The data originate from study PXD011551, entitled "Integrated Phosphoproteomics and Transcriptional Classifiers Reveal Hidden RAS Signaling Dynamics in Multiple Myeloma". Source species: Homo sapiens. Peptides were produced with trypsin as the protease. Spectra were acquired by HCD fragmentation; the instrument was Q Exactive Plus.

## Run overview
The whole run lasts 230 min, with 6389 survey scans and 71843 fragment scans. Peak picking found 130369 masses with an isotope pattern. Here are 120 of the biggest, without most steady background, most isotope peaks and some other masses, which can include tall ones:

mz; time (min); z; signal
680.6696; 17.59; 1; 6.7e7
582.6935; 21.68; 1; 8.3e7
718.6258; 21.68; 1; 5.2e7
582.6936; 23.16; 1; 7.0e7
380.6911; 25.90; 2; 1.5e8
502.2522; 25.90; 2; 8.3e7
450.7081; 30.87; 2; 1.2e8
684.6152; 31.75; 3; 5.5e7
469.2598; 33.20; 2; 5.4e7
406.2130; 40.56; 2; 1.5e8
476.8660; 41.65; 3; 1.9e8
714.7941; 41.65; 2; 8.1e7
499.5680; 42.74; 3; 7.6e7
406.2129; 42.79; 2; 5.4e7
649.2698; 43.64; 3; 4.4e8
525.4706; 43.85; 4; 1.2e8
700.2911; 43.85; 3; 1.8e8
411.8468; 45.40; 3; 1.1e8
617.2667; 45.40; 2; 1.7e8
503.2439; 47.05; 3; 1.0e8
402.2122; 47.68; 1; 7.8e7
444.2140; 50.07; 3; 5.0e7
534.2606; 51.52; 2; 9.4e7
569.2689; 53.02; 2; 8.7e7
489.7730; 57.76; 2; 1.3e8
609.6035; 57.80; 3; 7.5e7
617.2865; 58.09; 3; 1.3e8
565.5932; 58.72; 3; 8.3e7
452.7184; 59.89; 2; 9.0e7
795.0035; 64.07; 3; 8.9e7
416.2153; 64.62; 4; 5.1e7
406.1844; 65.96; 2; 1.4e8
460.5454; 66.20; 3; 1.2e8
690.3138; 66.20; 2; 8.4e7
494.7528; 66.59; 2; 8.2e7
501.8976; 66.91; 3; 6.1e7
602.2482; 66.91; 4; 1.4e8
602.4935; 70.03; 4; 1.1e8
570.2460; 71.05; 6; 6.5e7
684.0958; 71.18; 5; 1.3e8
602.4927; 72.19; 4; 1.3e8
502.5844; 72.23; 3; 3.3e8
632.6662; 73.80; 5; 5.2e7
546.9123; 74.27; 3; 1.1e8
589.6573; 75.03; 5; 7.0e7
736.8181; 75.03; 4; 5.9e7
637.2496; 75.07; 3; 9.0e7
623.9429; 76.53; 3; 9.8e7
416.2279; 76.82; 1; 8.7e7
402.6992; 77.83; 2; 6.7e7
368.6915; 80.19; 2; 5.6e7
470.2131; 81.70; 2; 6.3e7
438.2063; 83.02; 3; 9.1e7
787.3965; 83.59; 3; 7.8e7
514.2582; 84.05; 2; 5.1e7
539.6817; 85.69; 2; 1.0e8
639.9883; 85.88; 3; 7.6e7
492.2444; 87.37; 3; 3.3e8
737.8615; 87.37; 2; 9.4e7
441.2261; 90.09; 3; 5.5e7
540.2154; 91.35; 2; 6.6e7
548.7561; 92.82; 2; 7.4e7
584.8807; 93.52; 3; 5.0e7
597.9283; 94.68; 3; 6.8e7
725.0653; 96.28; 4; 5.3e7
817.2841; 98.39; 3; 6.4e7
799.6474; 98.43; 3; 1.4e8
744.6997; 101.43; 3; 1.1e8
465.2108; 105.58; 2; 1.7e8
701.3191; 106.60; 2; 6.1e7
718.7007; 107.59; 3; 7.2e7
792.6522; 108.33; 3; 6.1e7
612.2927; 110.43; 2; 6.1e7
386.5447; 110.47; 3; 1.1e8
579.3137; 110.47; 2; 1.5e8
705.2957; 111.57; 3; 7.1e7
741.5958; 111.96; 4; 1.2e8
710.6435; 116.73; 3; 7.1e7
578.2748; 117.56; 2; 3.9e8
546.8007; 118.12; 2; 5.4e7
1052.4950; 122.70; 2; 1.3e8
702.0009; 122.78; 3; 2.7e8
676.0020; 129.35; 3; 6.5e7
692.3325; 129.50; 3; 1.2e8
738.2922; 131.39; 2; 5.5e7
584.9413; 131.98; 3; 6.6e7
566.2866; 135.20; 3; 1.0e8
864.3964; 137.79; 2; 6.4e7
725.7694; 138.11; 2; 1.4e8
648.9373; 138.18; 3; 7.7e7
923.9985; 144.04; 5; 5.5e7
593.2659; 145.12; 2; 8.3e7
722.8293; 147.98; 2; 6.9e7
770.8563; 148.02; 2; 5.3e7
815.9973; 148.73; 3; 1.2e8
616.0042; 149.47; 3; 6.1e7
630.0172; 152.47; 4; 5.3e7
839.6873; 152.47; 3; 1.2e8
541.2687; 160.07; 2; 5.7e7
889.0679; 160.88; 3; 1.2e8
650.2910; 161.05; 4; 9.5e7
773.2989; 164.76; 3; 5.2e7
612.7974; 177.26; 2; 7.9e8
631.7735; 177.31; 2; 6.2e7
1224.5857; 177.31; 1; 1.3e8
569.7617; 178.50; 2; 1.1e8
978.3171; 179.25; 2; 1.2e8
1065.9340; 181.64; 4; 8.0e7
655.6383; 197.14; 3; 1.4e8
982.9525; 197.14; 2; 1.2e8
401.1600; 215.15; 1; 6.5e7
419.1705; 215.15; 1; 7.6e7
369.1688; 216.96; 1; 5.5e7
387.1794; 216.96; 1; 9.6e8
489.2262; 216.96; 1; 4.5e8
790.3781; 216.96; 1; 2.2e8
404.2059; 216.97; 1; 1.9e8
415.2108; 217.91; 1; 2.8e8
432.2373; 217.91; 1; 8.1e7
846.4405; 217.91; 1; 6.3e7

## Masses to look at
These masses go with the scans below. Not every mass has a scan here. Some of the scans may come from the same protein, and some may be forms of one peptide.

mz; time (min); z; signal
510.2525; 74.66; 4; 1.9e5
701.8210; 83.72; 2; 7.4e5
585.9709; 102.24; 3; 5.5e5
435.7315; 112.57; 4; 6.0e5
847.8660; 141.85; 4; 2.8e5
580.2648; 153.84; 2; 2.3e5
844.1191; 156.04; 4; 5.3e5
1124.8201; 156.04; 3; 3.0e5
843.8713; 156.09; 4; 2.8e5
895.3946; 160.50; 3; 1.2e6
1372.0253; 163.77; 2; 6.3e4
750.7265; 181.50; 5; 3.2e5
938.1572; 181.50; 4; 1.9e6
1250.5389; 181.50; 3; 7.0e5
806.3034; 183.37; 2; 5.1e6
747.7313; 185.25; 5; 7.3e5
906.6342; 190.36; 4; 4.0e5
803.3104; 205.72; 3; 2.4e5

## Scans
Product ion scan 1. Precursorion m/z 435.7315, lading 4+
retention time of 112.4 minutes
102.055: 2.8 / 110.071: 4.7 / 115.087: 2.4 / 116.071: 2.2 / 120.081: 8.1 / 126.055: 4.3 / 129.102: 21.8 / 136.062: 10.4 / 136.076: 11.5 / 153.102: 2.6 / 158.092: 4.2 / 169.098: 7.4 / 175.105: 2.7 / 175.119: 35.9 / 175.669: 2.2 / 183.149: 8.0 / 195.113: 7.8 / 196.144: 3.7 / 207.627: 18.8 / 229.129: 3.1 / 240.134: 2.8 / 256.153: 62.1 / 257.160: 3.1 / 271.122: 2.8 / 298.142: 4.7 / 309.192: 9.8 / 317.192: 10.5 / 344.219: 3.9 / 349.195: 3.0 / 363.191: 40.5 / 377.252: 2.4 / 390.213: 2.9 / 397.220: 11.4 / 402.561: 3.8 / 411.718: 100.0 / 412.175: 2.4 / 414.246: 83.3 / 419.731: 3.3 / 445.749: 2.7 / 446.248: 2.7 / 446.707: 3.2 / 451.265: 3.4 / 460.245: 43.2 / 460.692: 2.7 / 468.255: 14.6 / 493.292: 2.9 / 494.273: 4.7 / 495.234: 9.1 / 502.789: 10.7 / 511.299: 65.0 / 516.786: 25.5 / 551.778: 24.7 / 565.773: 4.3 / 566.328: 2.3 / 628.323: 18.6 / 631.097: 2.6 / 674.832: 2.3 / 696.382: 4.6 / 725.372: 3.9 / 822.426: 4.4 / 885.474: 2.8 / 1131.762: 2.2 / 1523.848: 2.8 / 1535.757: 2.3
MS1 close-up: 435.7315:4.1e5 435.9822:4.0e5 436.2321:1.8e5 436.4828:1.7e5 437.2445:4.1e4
Assignments: 175.119 [y1 +R], 317.192 [y3 +AA], 414.246 [y4 +P], 207.627 [y4 2+], 511.299 [y5 +P], 256.153 [y5 2+], 565.773 [b9 2+], 158.092 [y1-NH3], 229.129 [y2-NH3], 397.220 [y4-NH3], 494.273 [y5-NH3], 271.122 [b2-NH3], 628.323 [b5-H3PO4], 725.372 [b6-H3PO4], 363.191 [b6-H3PO4 2+], 822.426 [b7-H3PO4], 411.718 [b7-H3PO4 2+], 460.245 [b8-H3PO4 2+], 516.786 [b9-H3PO4 2+], 169.098 [internal PA], 195.113 [internal PP], 240.134 [internal PAA], 102.055 [imm E]
Match: MRKET[Phospho]PPPLVPPAAR, 0.99
Source protein: Methylosome protein WDR77 (WDR77, Q9BQA1)

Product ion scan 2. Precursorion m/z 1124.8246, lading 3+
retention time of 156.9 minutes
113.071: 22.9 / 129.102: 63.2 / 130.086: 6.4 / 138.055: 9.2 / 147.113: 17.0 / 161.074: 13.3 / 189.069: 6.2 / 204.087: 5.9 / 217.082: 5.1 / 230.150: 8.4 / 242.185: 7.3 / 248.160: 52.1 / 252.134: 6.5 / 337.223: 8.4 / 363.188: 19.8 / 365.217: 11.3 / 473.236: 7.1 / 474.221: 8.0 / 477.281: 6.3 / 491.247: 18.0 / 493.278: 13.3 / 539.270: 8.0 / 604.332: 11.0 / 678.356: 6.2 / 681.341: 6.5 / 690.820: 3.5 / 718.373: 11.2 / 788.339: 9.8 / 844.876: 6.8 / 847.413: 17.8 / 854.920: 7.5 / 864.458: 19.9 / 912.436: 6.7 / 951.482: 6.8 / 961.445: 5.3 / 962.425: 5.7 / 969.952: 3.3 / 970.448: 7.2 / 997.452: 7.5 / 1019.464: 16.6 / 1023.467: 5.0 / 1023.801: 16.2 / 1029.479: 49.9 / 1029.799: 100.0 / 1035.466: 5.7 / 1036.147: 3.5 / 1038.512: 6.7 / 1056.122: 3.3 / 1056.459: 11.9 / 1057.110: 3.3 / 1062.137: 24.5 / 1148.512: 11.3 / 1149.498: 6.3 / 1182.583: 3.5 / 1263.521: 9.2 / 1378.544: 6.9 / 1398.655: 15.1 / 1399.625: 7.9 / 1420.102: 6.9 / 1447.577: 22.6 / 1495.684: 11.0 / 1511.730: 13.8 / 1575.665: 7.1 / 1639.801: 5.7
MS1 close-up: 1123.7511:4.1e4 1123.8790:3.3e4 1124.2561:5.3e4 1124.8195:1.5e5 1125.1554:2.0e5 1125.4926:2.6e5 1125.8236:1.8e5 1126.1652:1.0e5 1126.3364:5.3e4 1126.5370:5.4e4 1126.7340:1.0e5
Assignments: 147.113 [y1 +K], 248.160 [y2 +T], 363.188 [y3 +D], 491.247 [y4 +Q], 604.332 [y5 +L], 718.373 [y6 +N], 847.413 [y7 +E], 962.425 [y8 +D], 1019.464 [y9 +G], 1148.512 [y10 +E], 1263.521 [y11 +D], 1378.544 [y12 +D], 1062.137 [y30 3+], 189.069 [b2 +GM], 681.341 [b7], 129.102 [y1-H2O], 130.086 [y1-NH3], 230.150 [y2-H2O], 473.236 [y4-H2O], 474.221 [y4-NH3], 1447.577 [y13-H3PO4], 1575.665 [y14-H3PO4], 788.339 [y14-H3PO4 2+], 844.876 [y15-H3PO4 2+], 161.074 [a2], 252.134 [internal PPG], 365.217 [internal PPGL], 493.278 [internal PPGLQ]
Match: GMPPGLQGQSVSSGSSEIKS[Phospho]DDEGDENLQDTK, 0.98
Source protein: Isoform SEF2-1A of Transcription factor 4 (TCF4, P15884-2) (or a close relative)

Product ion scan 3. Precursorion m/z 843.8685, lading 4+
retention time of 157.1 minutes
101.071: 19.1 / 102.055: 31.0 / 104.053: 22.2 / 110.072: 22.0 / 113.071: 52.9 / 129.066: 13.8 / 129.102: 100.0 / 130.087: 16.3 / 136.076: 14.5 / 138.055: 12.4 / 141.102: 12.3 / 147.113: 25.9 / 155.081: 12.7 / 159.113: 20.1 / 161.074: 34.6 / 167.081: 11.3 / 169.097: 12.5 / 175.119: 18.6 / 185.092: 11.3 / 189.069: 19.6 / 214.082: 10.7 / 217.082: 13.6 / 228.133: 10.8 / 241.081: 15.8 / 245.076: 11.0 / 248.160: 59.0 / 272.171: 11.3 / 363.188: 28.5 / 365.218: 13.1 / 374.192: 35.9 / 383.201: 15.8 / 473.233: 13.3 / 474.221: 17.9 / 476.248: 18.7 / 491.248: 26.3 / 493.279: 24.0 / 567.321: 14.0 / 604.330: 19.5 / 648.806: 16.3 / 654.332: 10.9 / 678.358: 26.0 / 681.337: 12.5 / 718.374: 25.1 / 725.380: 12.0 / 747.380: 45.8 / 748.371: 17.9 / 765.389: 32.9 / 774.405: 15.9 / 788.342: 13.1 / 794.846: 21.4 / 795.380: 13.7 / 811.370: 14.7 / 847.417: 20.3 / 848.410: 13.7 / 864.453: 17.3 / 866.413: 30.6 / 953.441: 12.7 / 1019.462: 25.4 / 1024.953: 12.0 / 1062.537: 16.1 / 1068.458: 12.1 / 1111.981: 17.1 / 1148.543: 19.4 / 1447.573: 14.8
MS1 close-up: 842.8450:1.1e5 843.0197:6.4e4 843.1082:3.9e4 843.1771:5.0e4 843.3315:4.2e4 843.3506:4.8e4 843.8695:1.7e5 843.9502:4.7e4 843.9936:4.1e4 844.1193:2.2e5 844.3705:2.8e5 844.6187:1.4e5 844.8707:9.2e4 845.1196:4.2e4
The same neutral mass as scan 2, in a different charge state and at about the same time. Shared peaks include scan 2's y1, y2, y3, y4, y5, y6, y7 and y9.
Assignments: 147.113 [y1 +K], 248.160 [y2 +T], 363.188 [y3 +D], 491.248 [y4 +Q], 604.330 [y5 +L], 718.374 [y6 +N], 847.417 [y7 +E], 1019.462 [y9 +GD], 189.069 [b2 +GM], 681.337 [b7], 866.413 [b9 +GQ], 953.441 [b10 +S], 129.102 [y1-H2O], 130.087 [y1-NH3], 473.233 [y4-H2O], 474.221 [y4-NH3], 1447.573 [y13-H3PO4], 788.342 [y14-H3PO4 2+], 1024.953 [y19-H3PO4 2+], 1068.458 [y20-H3PO4 2+], 1111.981 [y21-H3PO4 2+], 848.410 [b9-H2O], 161.074 [a2], 365.218 [internal PPGL], 493.279 [internal PPGLQ], 101.071 [imm Q], 102.055 [imm E], 104.053 [imm M]
Match: GMPPGLQGQSVSSGSSEIKS[Phospho]DDEGDENLQDTK, 0.95
Source protein: Isoform SEF2-1A of Transcription factor 4 (TCF4, P15884-2) (or a close relative)

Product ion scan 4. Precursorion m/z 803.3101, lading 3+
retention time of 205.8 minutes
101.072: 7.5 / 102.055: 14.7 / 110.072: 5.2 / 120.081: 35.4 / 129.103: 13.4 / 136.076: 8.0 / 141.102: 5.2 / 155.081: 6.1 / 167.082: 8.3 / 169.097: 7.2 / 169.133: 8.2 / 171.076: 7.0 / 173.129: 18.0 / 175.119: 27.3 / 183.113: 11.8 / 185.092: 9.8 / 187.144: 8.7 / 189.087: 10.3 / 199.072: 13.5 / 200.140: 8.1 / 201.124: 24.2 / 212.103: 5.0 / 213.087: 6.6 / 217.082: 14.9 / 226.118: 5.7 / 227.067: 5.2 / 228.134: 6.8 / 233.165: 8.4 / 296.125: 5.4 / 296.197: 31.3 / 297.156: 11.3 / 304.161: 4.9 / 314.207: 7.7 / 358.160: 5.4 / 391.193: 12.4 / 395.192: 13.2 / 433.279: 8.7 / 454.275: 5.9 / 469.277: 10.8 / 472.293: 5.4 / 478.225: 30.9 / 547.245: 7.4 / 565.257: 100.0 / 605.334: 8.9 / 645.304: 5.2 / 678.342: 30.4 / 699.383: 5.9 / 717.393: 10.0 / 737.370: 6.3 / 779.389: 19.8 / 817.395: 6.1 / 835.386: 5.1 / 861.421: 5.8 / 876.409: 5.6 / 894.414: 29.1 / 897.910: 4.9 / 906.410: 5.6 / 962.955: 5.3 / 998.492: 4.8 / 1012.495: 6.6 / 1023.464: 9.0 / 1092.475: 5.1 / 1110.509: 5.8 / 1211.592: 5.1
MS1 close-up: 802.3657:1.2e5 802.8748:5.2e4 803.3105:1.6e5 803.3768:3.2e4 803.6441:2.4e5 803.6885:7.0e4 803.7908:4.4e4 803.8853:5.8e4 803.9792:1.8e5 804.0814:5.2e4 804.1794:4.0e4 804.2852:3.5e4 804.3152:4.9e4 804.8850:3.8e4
Assignments: 175.119 [y1 +R], 304.161 [y2 +E], 391.193 [y3 +S], 478.225 [y4 +S], 565.257 [y5 +S], 678.342 [y6 +L], 779.389 [y7 +T], 894.414 [y8 +D], 1023.464 [y9 +E], 201.124 [b2 +LS], 314.207 [b3 +L], 835.386 [b8], 547.245 [y5-H2O], 876.409 [y8-H2O], 1092.475 [y10-H3PO4], 183.113 [b2-H2O], 296.197 [b3-H2O], 173.129 [a2], 189.087 [internal SE-CO], 199.072 [internal SE-H2O], 217.082 [internal SE], 102.055 [imm E], 120.081 [imm F]
Match: LSLFSDGDS[Phospho]SES[Phospho]EDTLSSSER, 0.35; else LSLFSDGDSS[Phospho]ES[Phospho]EDTLSSSER, 0.35; else LSLFSDGDS[Phospho]S[Phospho]ESEDTLSSSER, 0.25
The fragments leave the site open.
Source protein: Serine/threonine-protein kinase VRK3 (VRK3, Q8IV63)

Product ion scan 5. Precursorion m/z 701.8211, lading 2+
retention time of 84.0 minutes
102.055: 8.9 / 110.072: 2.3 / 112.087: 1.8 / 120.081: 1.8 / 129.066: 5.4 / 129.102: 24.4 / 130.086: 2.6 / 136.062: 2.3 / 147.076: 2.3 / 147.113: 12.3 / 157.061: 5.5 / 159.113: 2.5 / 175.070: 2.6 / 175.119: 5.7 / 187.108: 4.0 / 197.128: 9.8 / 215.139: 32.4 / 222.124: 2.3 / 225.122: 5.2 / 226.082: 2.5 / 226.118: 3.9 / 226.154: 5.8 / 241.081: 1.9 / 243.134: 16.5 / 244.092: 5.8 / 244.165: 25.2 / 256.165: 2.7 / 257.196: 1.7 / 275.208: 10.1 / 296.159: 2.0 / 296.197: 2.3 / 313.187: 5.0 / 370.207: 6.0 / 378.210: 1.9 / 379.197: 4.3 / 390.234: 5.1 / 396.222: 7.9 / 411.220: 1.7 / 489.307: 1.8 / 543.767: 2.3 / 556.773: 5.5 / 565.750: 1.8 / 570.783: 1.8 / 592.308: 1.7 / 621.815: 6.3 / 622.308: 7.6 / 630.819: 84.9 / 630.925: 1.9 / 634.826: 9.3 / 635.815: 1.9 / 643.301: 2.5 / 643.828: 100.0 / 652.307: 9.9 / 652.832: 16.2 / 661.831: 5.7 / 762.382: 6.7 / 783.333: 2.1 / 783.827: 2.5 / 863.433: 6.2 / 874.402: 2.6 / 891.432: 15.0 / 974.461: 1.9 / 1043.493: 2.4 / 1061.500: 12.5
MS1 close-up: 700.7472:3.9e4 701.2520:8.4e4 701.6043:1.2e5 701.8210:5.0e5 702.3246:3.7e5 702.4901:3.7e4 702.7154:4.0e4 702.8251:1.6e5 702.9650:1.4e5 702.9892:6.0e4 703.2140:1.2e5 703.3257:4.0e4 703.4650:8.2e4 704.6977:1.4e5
Assignments: 147.113 [y1 +K], 244.165 [y2 +P], 762.382 [b7], 891.432 [b8 +E], 129.102 [y1-H2O], 130.086 [y1-NH3], 226.154 [y2-H2O], 313.187 [y3-H3PO4], 874.402 [b8-NH3], 974.461 [b9-H2O], 1061.500 [b10-H3PO4], 863.433 [a8], 652.832 [prec-H3PO4 2+], 102.055 [imm E], 112.087 [imm R-NH3], 120.081 [imm F]
Match: RGLNSSFETS[Phospho]PK, 0.80; else RGLNSSFET[Phospho]SPK, 0.10
The fragments leave the site open.
Source protein: Serine/threonine-protein kinase VRK3 (VRK3, Q8IV63)

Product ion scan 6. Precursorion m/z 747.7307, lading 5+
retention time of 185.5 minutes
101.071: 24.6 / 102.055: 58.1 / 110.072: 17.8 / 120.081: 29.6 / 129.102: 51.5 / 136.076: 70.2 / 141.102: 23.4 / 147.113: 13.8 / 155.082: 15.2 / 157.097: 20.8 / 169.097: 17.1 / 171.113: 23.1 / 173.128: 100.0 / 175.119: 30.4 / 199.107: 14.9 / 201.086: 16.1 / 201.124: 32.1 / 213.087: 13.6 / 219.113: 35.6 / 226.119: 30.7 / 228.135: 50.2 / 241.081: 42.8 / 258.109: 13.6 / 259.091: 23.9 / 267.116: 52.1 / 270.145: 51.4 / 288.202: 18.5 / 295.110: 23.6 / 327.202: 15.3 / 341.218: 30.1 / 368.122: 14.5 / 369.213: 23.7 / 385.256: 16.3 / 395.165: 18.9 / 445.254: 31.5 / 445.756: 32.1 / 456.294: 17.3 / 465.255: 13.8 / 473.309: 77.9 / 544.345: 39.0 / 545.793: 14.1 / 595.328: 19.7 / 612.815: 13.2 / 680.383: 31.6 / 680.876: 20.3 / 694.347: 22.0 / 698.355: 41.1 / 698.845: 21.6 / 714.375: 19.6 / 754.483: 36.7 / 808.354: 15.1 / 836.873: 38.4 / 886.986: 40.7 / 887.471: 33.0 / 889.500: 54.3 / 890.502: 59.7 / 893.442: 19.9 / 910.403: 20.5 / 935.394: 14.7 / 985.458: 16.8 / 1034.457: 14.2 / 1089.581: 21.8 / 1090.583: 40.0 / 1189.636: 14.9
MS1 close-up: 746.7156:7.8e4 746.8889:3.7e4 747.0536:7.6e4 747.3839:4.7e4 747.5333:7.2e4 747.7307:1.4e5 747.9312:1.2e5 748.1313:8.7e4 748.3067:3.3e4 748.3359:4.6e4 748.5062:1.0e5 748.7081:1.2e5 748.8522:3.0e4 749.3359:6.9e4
Assignments: 147.113 [y1 +K], 473.309 [y4 +PTK], 544.345 [y5 +A], 754.483 [y7 +PI], 295.110 [b2 +YM], 935.394 [b9], 1034.457 [b10 +V], 129.102 [y1-H2O], 612.815 [y12-H3PO4 2+], 694.347 [y13-H3PO4 2+], 267.116 [a2], 101.071 [imm Q], 102.055 [imm E], 136.076 [imm Y]
Match: YMAENPTAGVVQEEEEDNLEYDS[Phospho]DGNPIAPTKK as its M+1 isotope, 0.85
Source protein: ATP-dependent RNA helicase DDX42 (DDX42, Q86XP3)

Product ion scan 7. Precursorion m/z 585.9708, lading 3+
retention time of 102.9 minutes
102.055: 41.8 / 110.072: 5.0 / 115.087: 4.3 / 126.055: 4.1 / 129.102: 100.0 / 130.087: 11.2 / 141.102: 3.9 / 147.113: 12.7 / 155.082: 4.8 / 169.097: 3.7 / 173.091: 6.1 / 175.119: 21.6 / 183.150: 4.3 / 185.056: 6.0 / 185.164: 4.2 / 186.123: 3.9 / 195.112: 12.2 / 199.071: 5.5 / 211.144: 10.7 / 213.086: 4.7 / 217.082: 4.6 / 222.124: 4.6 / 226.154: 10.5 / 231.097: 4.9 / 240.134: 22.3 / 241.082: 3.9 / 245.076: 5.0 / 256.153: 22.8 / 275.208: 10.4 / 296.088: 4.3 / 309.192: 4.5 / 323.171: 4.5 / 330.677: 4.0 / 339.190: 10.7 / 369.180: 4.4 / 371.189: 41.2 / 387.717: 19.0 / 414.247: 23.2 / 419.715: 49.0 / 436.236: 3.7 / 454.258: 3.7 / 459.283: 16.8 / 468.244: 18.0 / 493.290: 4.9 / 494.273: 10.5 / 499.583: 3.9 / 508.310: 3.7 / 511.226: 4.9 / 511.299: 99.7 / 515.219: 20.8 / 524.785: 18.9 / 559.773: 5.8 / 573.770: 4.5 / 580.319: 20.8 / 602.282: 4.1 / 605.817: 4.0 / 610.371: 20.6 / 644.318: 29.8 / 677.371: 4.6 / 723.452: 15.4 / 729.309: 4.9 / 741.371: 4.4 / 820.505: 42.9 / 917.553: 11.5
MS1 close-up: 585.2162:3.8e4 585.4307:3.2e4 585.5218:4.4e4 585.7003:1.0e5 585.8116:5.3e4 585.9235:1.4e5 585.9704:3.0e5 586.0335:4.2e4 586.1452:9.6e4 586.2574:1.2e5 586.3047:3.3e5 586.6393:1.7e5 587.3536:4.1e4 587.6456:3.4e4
Relative to scan 1, the neutral mass is about 15.99 Da heavier. Shared peaks include scan 1's y1, y4, y5 and y5 2+. Shifted by that mass, divided by the ion's charge: that scan's b9 2+ to 573.770.
Assignments: 175.119 [y1 +R], 414.247 [y4 +PAA], 511.299 [y5 +P], 256.153 [y5 2+], 610.371 [y6 +V], 723.452 [y7 +L], 820.505 [y8 +P], 917.553 [y9 +P], 459.283 [y9 2+], 573.770 [b9 2+], 494.273 [y5-NH3], 644.318 [b5-H3PO4], 741.371 [b6-H3PO4], 371.189 [b6-H3PO4 2+], 419.715 [b7-H3PO4 2+], 468.244 [b8-H3PO4 2+], 524.785 [b9-H3PO4 2+], 141.102 [internal PA-CO], 169.097 [internal PA], 183.150 [internal PL-CO], 195.112 [internal PP], 211.144 [internal PL], 240.134 [internal PAA], 102.055 [imm E]
Match: M[Oxidation]RKET[Phospho]PPPLVPPAAR, 0.99
Source protein: Methylosome protein WDR77 (WDR77, Q9BQA1)

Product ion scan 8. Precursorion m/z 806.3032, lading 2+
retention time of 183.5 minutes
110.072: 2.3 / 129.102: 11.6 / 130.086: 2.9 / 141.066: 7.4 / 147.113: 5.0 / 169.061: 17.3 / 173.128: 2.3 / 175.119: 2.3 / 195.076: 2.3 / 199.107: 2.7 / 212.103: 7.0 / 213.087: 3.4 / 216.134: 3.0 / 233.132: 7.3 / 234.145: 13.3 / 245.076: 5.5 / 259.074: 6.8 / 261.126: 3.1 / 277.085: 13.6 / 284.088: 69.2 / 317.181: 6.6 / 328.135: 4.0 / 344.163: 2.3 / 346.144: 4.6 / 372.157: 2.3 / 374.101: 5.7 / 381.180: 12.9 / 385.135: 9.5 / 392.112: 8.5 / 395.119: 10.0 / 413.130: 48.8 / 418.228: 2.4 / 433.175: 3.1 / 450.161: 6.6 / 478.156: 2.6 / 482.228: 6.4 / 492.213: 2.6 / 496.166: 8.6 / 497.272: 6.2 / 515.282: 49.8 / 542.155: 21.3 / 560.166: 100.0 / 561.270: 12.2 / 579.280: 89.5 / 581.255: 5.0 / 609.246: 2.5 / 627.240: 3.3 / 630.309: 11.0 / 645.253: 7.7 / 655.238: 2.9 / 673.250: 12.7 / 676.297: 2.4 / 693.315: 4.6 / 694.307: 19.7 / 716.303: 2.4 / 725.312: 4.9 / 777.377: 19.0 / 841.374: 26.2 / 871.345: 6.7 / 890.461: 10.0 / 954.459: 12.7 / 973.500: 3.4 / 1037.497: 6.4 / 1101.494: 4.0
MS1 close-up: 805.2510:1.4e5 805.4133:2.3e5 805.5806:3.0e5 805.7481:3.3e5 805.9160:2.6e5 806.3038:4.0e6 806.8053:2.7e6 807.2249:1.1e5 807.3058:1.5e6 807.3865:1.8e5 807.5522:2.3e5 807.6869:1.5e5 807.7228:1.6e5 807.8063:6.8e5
Assignments: no ion series assigned
Match: no confident match

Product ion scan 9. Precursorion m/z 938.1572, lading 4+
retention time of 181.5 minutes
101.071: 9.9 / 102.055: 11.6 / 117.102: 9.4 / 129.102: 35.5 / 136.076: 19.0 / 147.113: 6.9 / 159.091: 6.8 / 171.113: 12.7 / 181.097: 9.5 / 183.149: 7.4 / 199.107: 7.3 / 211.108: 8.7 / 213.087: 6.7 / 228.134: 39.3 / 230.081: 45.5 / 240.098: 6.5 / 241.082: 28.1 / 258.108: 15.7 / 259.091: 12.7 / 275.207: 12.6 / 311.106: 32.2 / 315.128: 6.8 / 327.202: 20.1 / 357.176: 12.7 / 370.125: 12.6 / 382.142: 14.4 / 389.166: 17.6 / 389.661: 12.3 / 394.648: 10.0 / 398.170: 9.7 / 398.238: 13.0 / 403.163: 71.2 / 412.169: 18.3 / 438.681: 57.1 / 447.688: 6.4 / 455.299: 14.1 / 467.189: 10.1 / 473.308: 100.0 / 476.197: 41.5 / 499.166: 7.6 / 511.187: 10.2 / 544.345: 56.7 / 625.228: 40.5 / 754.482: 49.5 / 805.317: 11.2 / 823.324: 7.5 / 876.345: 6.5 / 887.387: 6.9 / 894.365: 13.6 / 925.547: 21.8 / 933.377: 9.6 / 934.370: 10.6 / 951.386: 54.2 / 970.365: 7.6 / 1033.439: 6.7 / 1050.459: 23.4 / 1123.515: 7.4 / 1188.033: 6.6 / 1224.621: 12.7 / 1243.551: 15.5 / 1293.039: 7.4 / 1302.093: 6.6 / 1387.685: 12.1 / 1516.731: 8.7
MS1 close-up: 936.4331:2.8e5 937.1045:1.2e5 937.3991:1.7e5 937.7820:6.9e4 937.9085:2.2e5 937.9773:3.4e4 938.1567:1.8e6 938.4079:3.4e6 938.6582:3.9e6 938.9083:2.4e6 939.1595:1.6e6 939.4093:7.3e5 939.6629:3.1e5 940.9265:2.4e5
Assignments: 147.113 [y1 +K], 275.207 [y2 +K], 473.308 [y4 +PT], 544.345 [y5 +A], 754.482 [y7 +PI], 925.547 [y9 +GN], 311.106 [b2 +YM[Oxidation]], 382.142 [b3 +A], 511.187 [b4 +E], 625.228 [b5 +N], 823.324 [b7 +PT], 894.365 [b8 +A], 951.386 [b9 +G], 1050.459 [b10 +V], 129.102 [y1-H2O], 455.299 [y4-H2O], 1224.621 [y12-H3PO4], 1387.685 [y13-H3PO4], 1516.731 [y14-H3PO4], 1188.033 [y21-H3PO4 2+], 805.317 [b7-H2O], 887.387 [b9-CH4SO], 933.377 [b9-H2O], 171.113 [internal PT-CO], 181.097 [internal PT-H2O], 199.107 [internal PT], 228.134 [internal VQ], 240.098 [internal QE-H2O], 241.082 [internal EE-H2O], 258.108 [internal QE], 259.091 [internal EE], 315.128 [internal AEN], 327.202 [internal VVQ], 357.176 [internal VQE], 398.238 [internal APTK], 101.071 [imm Q], 102.055 [imm E], 136.076 [imm Y]
Match: YM[Oxidation]AENPTAGVVQEEEEDNLEYDS[Phospho]DGNPIAPTKK, 0.99
Source protein: ATP-dependent RNA helicase DDX42 (DDX42, Q86XP3)

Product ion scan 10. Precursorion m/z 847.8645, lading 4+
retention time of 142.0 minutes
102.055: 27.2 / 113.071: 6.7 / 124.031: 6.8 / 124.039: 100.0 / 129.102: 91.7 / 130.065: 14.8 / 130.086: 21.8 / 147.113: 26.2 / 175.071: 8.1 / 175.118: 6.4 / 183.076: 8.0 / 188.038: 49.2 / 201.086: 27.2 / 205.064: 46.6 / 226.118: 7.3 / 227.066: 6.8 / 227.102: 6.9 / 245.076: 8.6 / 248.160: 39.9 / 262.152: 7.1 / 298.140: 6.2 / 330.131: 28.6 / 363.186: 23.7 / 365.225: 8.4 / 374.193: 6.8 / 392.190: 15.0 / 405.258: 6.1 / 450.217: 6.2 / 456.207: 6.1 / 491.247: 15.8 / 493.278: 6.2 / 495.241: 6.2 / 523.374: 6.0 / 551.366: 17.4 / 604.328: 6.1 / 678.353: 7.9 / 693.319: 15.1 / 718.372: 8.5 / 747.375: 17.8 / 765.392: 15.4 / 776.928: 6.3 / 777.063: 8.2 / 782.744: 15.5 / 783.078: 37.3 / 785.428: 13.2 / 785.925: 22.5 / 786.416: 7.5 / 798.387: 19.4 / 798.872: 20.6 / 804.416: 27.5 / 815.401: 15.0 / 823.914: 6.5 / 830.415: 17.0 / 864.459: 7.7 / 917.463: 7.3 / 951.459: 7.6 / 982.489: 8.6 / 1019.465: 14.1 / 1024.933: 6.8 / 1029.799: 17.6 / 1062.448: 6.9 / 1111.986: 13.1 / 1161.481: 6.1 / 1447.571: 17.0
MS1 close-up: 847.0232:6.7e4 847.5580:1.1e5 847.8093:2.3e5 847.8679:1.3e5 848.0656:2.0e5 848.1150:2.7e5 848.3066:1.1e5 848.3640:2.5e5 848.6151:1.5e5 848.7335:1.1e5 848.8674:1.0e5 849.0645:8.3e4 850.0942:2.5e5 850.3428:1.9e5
Assignments: 147.113 [y1 +K], 248.160 [y2 +T], 363.186 [y3 +D], 491.247 [y4 +Q], 604.328 [y5 +L], 718.372 [y6 +N], 1019.465 [y9 +GDE], 205.064 [b2 +GM[Oxidation]], 129.102 [y1-H2O], 130.086 [y1-NH3], 1447.571 [y13-H3PO4], 392.190 [b5-CH4SO], 493.278 [internal PPGLQ], 102.055 [imm E]
Match: GM[Oxidation]PPGLQGQSVSSGSSEIKS[Phospho]DDEGDENLQDTK, 0.45; else GM[Oxidation]PPGLQGQSVSSGS[Phospho]SEIKSDDEGDENLQDTK, 0.15; else GM[Oxidation]PPGLQGQSVSSGSS[Phospho]EIKSDDEGDENLQDTK, 0.15; else GM[Oxidation]PPGLQGQSVS[Phospho]SGSSEIKSDDEGDENLQDTK, 0.10
The fragments leave the site open.
Source protein: Isoform SEF2-1A of Transcription factor 4 (TCF4, P15884-2) (or a close relative), if the peptide is right

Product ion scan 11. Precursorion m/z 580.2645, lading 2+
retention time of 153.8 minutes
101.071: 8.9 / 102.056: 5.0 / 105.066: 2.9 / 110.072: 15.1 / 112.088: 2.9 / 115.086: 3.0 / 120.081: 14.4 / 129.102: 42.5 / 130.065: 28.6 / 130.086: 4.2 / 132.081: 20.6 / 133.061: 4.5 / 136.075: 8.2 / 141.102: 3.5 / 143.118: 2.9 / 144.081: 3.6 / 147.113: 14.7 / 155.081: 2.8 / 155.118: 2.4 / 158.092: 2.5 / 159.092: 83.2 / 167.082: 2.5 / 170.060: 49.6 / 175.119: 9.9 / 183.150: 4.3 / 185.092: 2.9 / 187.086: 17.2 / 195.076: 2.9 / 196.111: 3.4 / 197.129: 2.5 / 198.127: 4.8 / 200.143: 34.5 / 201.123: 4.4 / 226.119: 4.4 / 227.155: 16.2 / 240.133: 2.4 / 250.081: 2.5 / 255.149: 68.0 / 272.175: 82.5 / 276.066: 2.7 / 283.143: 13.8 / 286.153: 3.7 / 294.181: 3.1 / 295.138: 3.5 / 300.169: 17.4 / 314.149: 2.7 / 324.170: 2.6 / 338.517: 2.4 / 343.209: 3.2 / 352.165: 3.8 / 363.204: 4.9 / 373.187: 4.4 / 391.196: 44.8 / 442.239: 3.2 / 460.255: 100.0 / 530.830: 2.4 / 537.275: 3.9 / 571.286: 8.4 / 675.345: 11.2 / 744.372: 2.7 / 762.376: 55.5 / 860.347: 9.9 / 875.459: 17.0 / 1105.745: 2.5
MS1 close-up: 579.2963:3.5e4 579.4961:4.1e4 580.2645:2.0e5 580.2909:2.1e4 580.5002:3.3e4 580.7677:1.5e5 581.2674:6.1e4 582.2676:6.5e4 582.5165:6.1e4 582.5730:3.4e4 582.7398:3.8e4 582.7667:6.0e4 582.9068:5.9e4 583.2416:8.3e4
Assignments: 147.113 [y1 +K], 294.181 [y2 +F], 860.347 [y7], 300.169 [b2 +WL], 129.102 [y1-H2O], 130.086 [y1-NH3], 363.204 [y3-H3PO4], 460.255 [y4-H3PO4], 675.345 [y6-H3PO4], 762.376 [y7-H3PO4], 875.459 [y8-H3PO4], 272.175 [a2], 201.123 [internal LS], 226.119 [internal QP], 101.071 [imm Q], 120.081 [imm F], 159.092 [imm W]
Match: WLSSQPS[Phospho]FK, 0.90; else WLSS[Phospho]QPSFK, 0.05
The fragments leave the site open.
Source protein: Cyclin-T1 (CCNT1, O60563)

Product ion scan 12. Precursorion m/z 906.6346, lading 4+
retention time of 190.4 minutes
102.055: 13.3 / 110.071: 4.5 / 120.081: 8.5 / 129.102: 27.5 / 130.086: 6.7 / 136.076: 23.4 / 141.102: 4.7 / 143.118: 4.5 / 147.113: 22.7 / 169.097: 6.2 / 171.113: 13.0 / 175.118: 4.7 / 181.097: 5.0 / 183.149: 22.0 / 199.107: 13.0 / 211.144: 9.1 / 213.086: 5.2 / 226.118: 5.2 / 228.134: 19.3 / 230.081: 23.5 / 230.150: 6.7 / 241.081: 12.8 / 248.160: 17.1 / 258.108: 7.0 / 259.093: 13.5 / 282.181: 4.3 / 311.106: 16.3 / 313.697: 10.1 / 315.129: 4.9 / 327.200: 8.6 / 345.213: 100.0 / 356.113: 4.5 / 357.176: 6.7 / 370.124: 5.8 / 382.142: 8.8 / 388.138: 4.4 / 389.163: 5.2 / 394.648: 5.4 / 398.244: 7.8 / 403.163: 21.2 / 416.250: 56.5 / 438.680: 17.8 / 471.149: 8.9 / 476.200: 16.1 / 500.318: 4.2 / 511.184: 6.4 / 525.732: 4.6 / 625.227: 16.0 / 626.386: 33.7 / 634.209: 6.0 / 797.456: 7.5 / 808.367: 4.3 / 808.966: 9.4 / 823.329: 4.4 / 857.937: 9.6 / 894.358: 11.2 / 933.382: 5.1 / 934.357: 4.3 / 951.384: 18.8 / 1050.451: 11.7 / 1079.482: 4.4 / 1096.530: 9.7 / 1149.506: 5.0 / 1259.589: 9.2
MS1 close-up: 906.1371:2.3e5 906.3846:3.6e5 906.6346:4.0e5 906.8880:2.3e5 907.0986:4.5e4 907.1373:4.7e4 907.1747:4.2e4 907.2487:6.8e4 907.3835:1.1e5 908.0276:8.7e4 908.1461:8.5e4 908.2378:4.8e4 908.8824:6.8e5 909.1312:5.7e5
Assignments: 147.113 [y1 +K], 248.160 [y2 +T], 345.213 [y3 +P], 416.250 [y4 +A], 626.386 [y6 +PI], 313.697 [y6 2+], 797.456 [y8 +GN], 1079.482 [y10 +S[Phospho]D], 311.106 [b2 +YM[Oxidation]], 382.142 [b3 +A], 511.184 [b4 +E], 625.227 [b5 +N], 823.329 [b7 +PT], 894.358 [b8 +A], 951.384 [b9 +G], 1050.451 [b10 +V], 129.102 [y1-H2O], 130.086 [y1-NH3], 230.150 [y2-H2O], 327.200 [y3-H2O], 1096.530 [y11-H3PO4], 933.382 [b9-H2O], 934.357 [b9-NH3], 141.102 [internal AP-CO], 169.097 [internal AP], 171.113 [internal PT-CO], 181.097 [internal PT-H2O], 183.149 [internal PI-CO], 199.107 [internal PT], 211.144 [internal PI], 228.134 [internal VQ], 241.081 [internal EE-H2O], 258.108 [internal QE], 259.093 [internal EE], 282.181 [internal PIA], 315.129 [internal AEN], 357.176 [internal VQE], 370.124 [internal EEE-H2O], 388.138 [internal EEE], 102.055 [imm E], 136.076 [imm Y]
Match: YM[Oxidation]AENPTAGVVQEEEEDNLEYDS[Phospho]DGNPIAPTK as its M+2 isotope, 0.85; else YM[Oxidation]AENPTAGVVQEEEEDN[Deamidated]LEYDS[Phospho]DGNPIAPTK as its M+1 isotope, 0.10
The 1 Da shift has two readings: isotope or deamidation.
Source protein: ATP-dependent RNA helicase DDX42 (DDX42, Q86XP3)

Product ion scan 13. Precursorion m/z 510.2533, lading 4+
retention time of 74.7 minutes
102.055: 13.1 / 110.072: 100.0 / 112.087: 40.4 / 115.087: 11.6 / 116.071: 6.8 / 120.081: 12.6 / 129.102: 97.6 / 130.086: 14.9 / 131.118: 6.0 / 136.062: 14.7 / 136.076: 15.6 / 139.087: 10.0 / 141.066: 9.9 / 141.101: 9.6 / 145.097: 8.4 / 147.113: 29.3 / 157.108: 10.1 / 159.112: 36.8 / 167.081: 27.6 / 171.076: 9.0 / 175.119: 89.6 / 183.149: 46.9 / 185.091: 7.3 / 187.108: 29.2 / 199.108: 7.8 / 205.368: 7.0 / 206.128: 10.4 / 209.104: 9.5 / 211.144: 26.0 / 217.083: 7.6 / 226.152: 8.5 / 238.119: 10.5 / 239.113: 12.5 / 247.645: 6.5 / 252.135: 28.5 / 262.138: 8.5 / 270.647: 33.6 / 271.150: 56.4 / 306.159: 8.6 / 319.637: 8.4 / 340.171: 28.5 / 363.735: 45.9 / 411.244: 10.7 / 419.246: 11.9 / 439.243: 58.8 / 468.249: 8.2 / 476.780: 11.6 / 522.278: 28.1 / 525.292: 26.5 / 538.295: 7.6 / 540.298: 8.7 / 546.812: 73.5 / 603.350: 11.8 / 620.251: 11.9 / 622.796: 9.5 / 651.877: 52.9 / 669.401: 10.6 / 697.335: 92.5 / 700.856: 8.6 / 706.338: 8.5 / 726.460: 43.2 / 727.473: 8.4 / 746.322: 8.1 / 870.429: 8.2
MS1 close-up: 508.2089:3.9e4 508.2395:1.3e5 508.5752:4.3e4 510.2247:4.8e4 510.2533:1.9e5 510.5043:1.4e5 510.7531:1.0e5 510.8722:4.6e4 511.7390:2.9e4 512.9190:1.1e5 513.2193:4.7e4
Assignments: 175.119 [y1 +R], 726.460 [y6], 363.735 [y6 2+], 476.780 [y8 2+ +PE], 700.856 [y12 2+], 271.150 [b2 +RN], 319.637 [b5 2+ +S[Phospho]VT], 157.108 [y1-H2O], 419.246 [y7-H2O 2+], 546.812 [y10-H3PO4 2+], 603.350 [y11-H3PO4 2+], 651.877 [y12-H3PO4 2+], 340.171 [b3-H3PO4], 439.243 [b4-H3PO4], 620.251 [b5-H2O], 270.647 [b5-H3PO4 2+], 102.055 [imm E], 112.087 [imm R-NH3]
Match: RNS[Phospho]VTPLAS[Phospho]PEPTKKPR, 0.95
Source protein: 6-phosphofructo-2-kinase/fructose-2,6-bisphosphatase 3 (PFKFB3, Q16875)

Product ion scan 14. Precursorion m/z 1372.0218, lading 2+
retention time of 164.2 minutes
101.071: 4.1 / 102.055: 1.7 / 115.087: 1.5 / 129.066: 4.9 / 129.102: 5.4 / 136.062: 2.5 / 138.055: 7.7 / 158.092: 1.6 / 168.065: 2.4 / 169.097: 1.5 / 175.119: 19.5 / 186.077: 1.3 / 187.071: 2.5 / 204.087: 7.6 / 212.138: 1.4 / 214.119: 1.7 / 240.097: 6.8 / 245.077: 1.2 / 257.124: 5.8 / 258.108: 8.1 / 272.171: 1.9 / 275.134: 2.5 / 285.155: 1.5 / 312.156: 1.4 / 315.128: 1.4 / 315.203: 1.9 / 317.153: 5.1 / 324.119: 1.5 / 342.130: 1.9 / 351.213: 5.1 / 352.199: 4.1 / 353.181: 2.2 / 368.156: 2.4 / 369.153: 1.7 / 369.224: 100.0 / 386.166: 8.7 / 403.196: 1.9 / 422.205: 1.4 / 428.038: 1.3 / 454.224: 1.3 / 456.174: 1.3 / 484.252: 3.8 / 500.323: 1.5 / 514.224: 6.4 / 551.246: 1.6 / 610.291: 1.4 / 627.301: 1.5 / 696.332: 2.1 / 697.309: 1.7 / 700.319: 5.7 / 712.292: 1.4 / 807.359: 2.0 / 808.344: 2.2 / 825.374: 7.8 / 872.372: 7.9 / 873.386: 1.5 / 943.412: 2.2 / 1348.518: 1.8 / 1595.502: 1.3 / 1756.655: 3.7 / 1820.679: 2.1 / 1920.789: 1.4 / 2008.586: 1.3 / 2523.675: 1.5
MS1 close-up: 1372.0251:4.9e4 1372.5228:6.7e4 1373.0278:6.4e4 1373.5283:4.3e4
Assignments: 175.119 [y1 +R], 272.171 [y2 +P], 369.224 [y3 +P], 484.252 [y4 +D], 700.319 [y6 +TD], 872.372 [y8 +GD], 943.412 [y9 +A], 1348.518 [y12 +EM[Oxidation]E], 1820.679 [y16], 129.066 [b2 +AG], 258.108 [b3 +E], 386.166 [b4 +Q], 514.224 [b5 +Q], 627.301 [b6 +L], 158.092 [y1-NH3], 351.213 [y3-H2O], 352.199 [y3-NH3], 240.097 [b3-H2O], 368.156 [b4-H2O], 696.332 [b7-H3PO4], 825.374 [b8-H3PO4], 101.071 [a2], 187.071 [internal GE], 245.077 [internal ED], 257.124 [internal QQ], 315.128 [internal GEQ], 324.119 [internal PED-H2O], 342.130 [internal PED], 102.055 [imm E]
Match: AGEQQLS[Phospho]EPEDMEM[Oxidation]EAGDTDDPPR, 0.90; else AGEQQLS[Phospho]EPEDM[Oxidation]EMEAGDTDDPPR, 0.10
The fragments leave the site open.
Source protein: Ubiquitin carboxyl-terminal hydrolase 7 (USP7, Q93009)

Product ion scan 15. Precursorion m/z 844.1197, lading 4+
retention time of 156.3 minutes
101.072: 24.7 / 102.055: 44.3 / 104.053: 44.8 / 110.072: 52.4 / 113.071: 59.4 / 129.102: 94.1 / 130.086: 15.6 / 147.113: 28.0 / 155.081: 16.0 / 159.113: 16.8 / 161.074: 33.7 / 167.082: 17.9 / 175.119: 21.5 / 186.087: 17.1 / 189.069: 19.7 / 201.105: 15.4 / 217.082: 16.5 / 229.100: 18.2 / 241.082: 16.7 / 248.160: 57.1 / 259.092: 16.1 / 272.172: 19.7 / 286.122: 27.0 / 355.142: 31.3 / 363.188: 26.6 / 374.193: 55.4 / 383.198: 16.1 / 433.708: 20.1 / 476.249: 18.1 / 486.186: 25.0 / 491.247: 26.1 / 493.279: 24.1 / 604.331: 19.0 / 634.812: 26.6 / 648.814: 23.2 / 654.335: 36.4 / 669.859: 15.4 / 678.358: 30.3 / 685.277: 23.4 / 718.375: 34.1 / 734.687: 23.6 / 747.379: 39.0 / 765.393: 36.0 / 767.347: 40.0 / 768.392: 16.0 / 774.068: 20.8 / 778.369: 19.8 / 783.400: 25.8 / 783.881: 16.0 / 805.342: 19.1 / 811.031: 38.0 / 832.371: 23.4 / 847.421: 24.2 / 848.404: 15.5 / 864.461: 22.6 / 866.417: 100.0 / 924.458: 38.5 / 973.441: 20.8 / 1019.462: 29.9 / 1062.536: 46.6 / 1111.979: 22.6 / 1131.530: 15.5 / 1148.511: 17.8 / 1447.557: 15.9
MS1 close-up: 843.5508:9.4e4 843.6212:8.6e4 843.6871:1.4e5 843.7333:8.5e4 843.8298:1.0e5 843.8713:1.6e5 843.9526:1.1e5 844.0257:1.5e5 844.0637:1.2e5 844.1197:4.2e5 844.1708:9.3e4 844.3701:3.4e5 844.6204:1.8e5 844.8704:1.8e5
Assignments: 147.113 [y1 +K], 248.160 [y2 +T], 363.188 [y3 +D], 491.247 [y4 +Q], 604.331 [y5 +L], 718.375 [y6 +N], 847.421 [y7 +E], 1019.462 [y9 +GD], 1148.511 [y10 +E], 189.069 [b2 +GM], 286.122 [b3 +P], 866.417 [b9], 129.102 [y1-H2O], 130.086 [y1-NH3], 1111.979 [y21-H3PO4 2+], 848.404 [b9-H2O], 161.074 [a2], 493.279 [internal PPGLQ], 101.072 [imm Q], 102.055 [imm E], 104.053 [imm M]
Match: GMPPGLQGQSVS[Phospho]SGSSEIKSDDEGDENLQDTK as its M+1 isotope, 0.25; else GMPPGLQGQSVSS[Phospho]GSSEIKSDDEGDENLQDTK as its M+1 isotope, 0.20; else GMPPGLQGQSVSSGS[Phospho]SEIKSDDEGDENLQDTK as its M+1 isotope, 0.20; else GMPPGLQGQSVSSGSS[Phospho]EIKSDDEGDENLQDTK as its M+1 isotope, 0.15
The fragments leave the site open.
Source protein: Isoform SEF2-1A of Transcription factor 4 (TCF4, P15884-2) (or a close relative), if the peptide is right

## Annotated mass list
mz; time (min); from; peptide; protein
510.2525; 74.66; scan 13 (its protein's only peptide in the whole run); RNS[Phospho]VTPLAS[Phospho]PEPTKKPR; PFKFB3 (rests on one peptide)
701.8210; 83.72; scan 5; RGLNSSFETS[Phospho]PK (site uncertain); VRK3
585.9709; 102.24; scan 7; M[Oxidation]RKET[Phospho]PPPLVPPAAR; WDR77
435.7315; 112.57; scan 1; MRKET[Phospho]PPPLVPPAAR; WDR77
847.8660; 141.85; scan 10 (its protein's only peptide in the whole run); GM[Oxidation]PPGLQGQSVSSGSSEIKS[Phospho]DDEGDENLQDTK (only a guess); TCF4 (or a close relative), if the peptide is right (rests on one peptide)
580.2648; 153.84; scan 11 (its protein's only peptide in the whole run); WLSSQPS[Phospho]FK (site uncertain); CCNT1 (rests on one peptide)
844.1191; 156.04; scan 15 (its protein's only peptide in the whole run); GMPPGLQGQSVS[Phospho]SGSSEIKSDDEGDENLQDTK as its M+1 isotope (only a guess); TCF4 (or a close relative), if the peptide is right (rests on one peptide)
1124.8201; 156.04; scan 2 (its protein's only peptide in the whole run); GMPPGLQGQSVSSGSSEIKS[Phospho]DDEGDENLQDTK; TCF4 (or a close relative) (rests on one peptide)
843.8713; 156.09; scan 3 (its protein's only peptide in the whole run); GMPPGLQGQSVSSGSSEIKS[Phospho]DDEGDENLQDTK; TCF4 (or a close relative) (rests on one peptide)
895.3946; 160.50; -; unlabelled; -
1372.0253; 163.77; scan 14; AGEQQLS[Phospho]EPEDMEM[Oxidation]EAGDTDDPPR (site uncertain); USP7
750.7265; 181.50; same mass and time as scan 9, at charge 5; YM[Oxidation]AENPTAGVVQEEEEDNLEYDS[Phospho]DGNPIAPTKK; DDX42
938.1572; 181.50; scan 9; YM[Oxidation]AENPTAGVVQEEEEDNLEYDS[Phospho]DGNPIAPTKK; DDX42
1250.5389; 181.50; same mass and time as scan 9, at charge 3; YM[Oxidation]AENPTAGVVQEEEEDNLEYDS[Phospho]DGNPIAPTKK; DDX42
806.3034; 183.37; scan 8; unlabelled; -
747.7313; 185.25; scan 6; YMAENPTAGVVQEEEEDNLEYDS[Phospho]DGNPIAPTKK as its M+1 isotope; DDX42
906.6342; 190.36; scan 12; YM[Oxidation]AENPTAGVVQEEEEDNLEYDS[Phospho]DGNPIAPTK as its M+2 isotope; DDX42
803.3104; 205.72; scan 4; LSLFSDGDS[Phospho]SES[Phospho]EDTLSSSER (site uncertain); VRK3

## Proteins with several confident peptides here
- Scans 4 and 5: 2 peptides of Serine/threonine-protein kinase VRK3 (VRK3, Q8IV63). These scans cover residues 50-61 and 74-94 of its 474 residues.
- Scans 6, 9 and 12: 2 peptides of ATP-dependent RNA helicase DDX42 (DDX42, Q86XP3). These scans cover residues 163-195 of its 938 residues.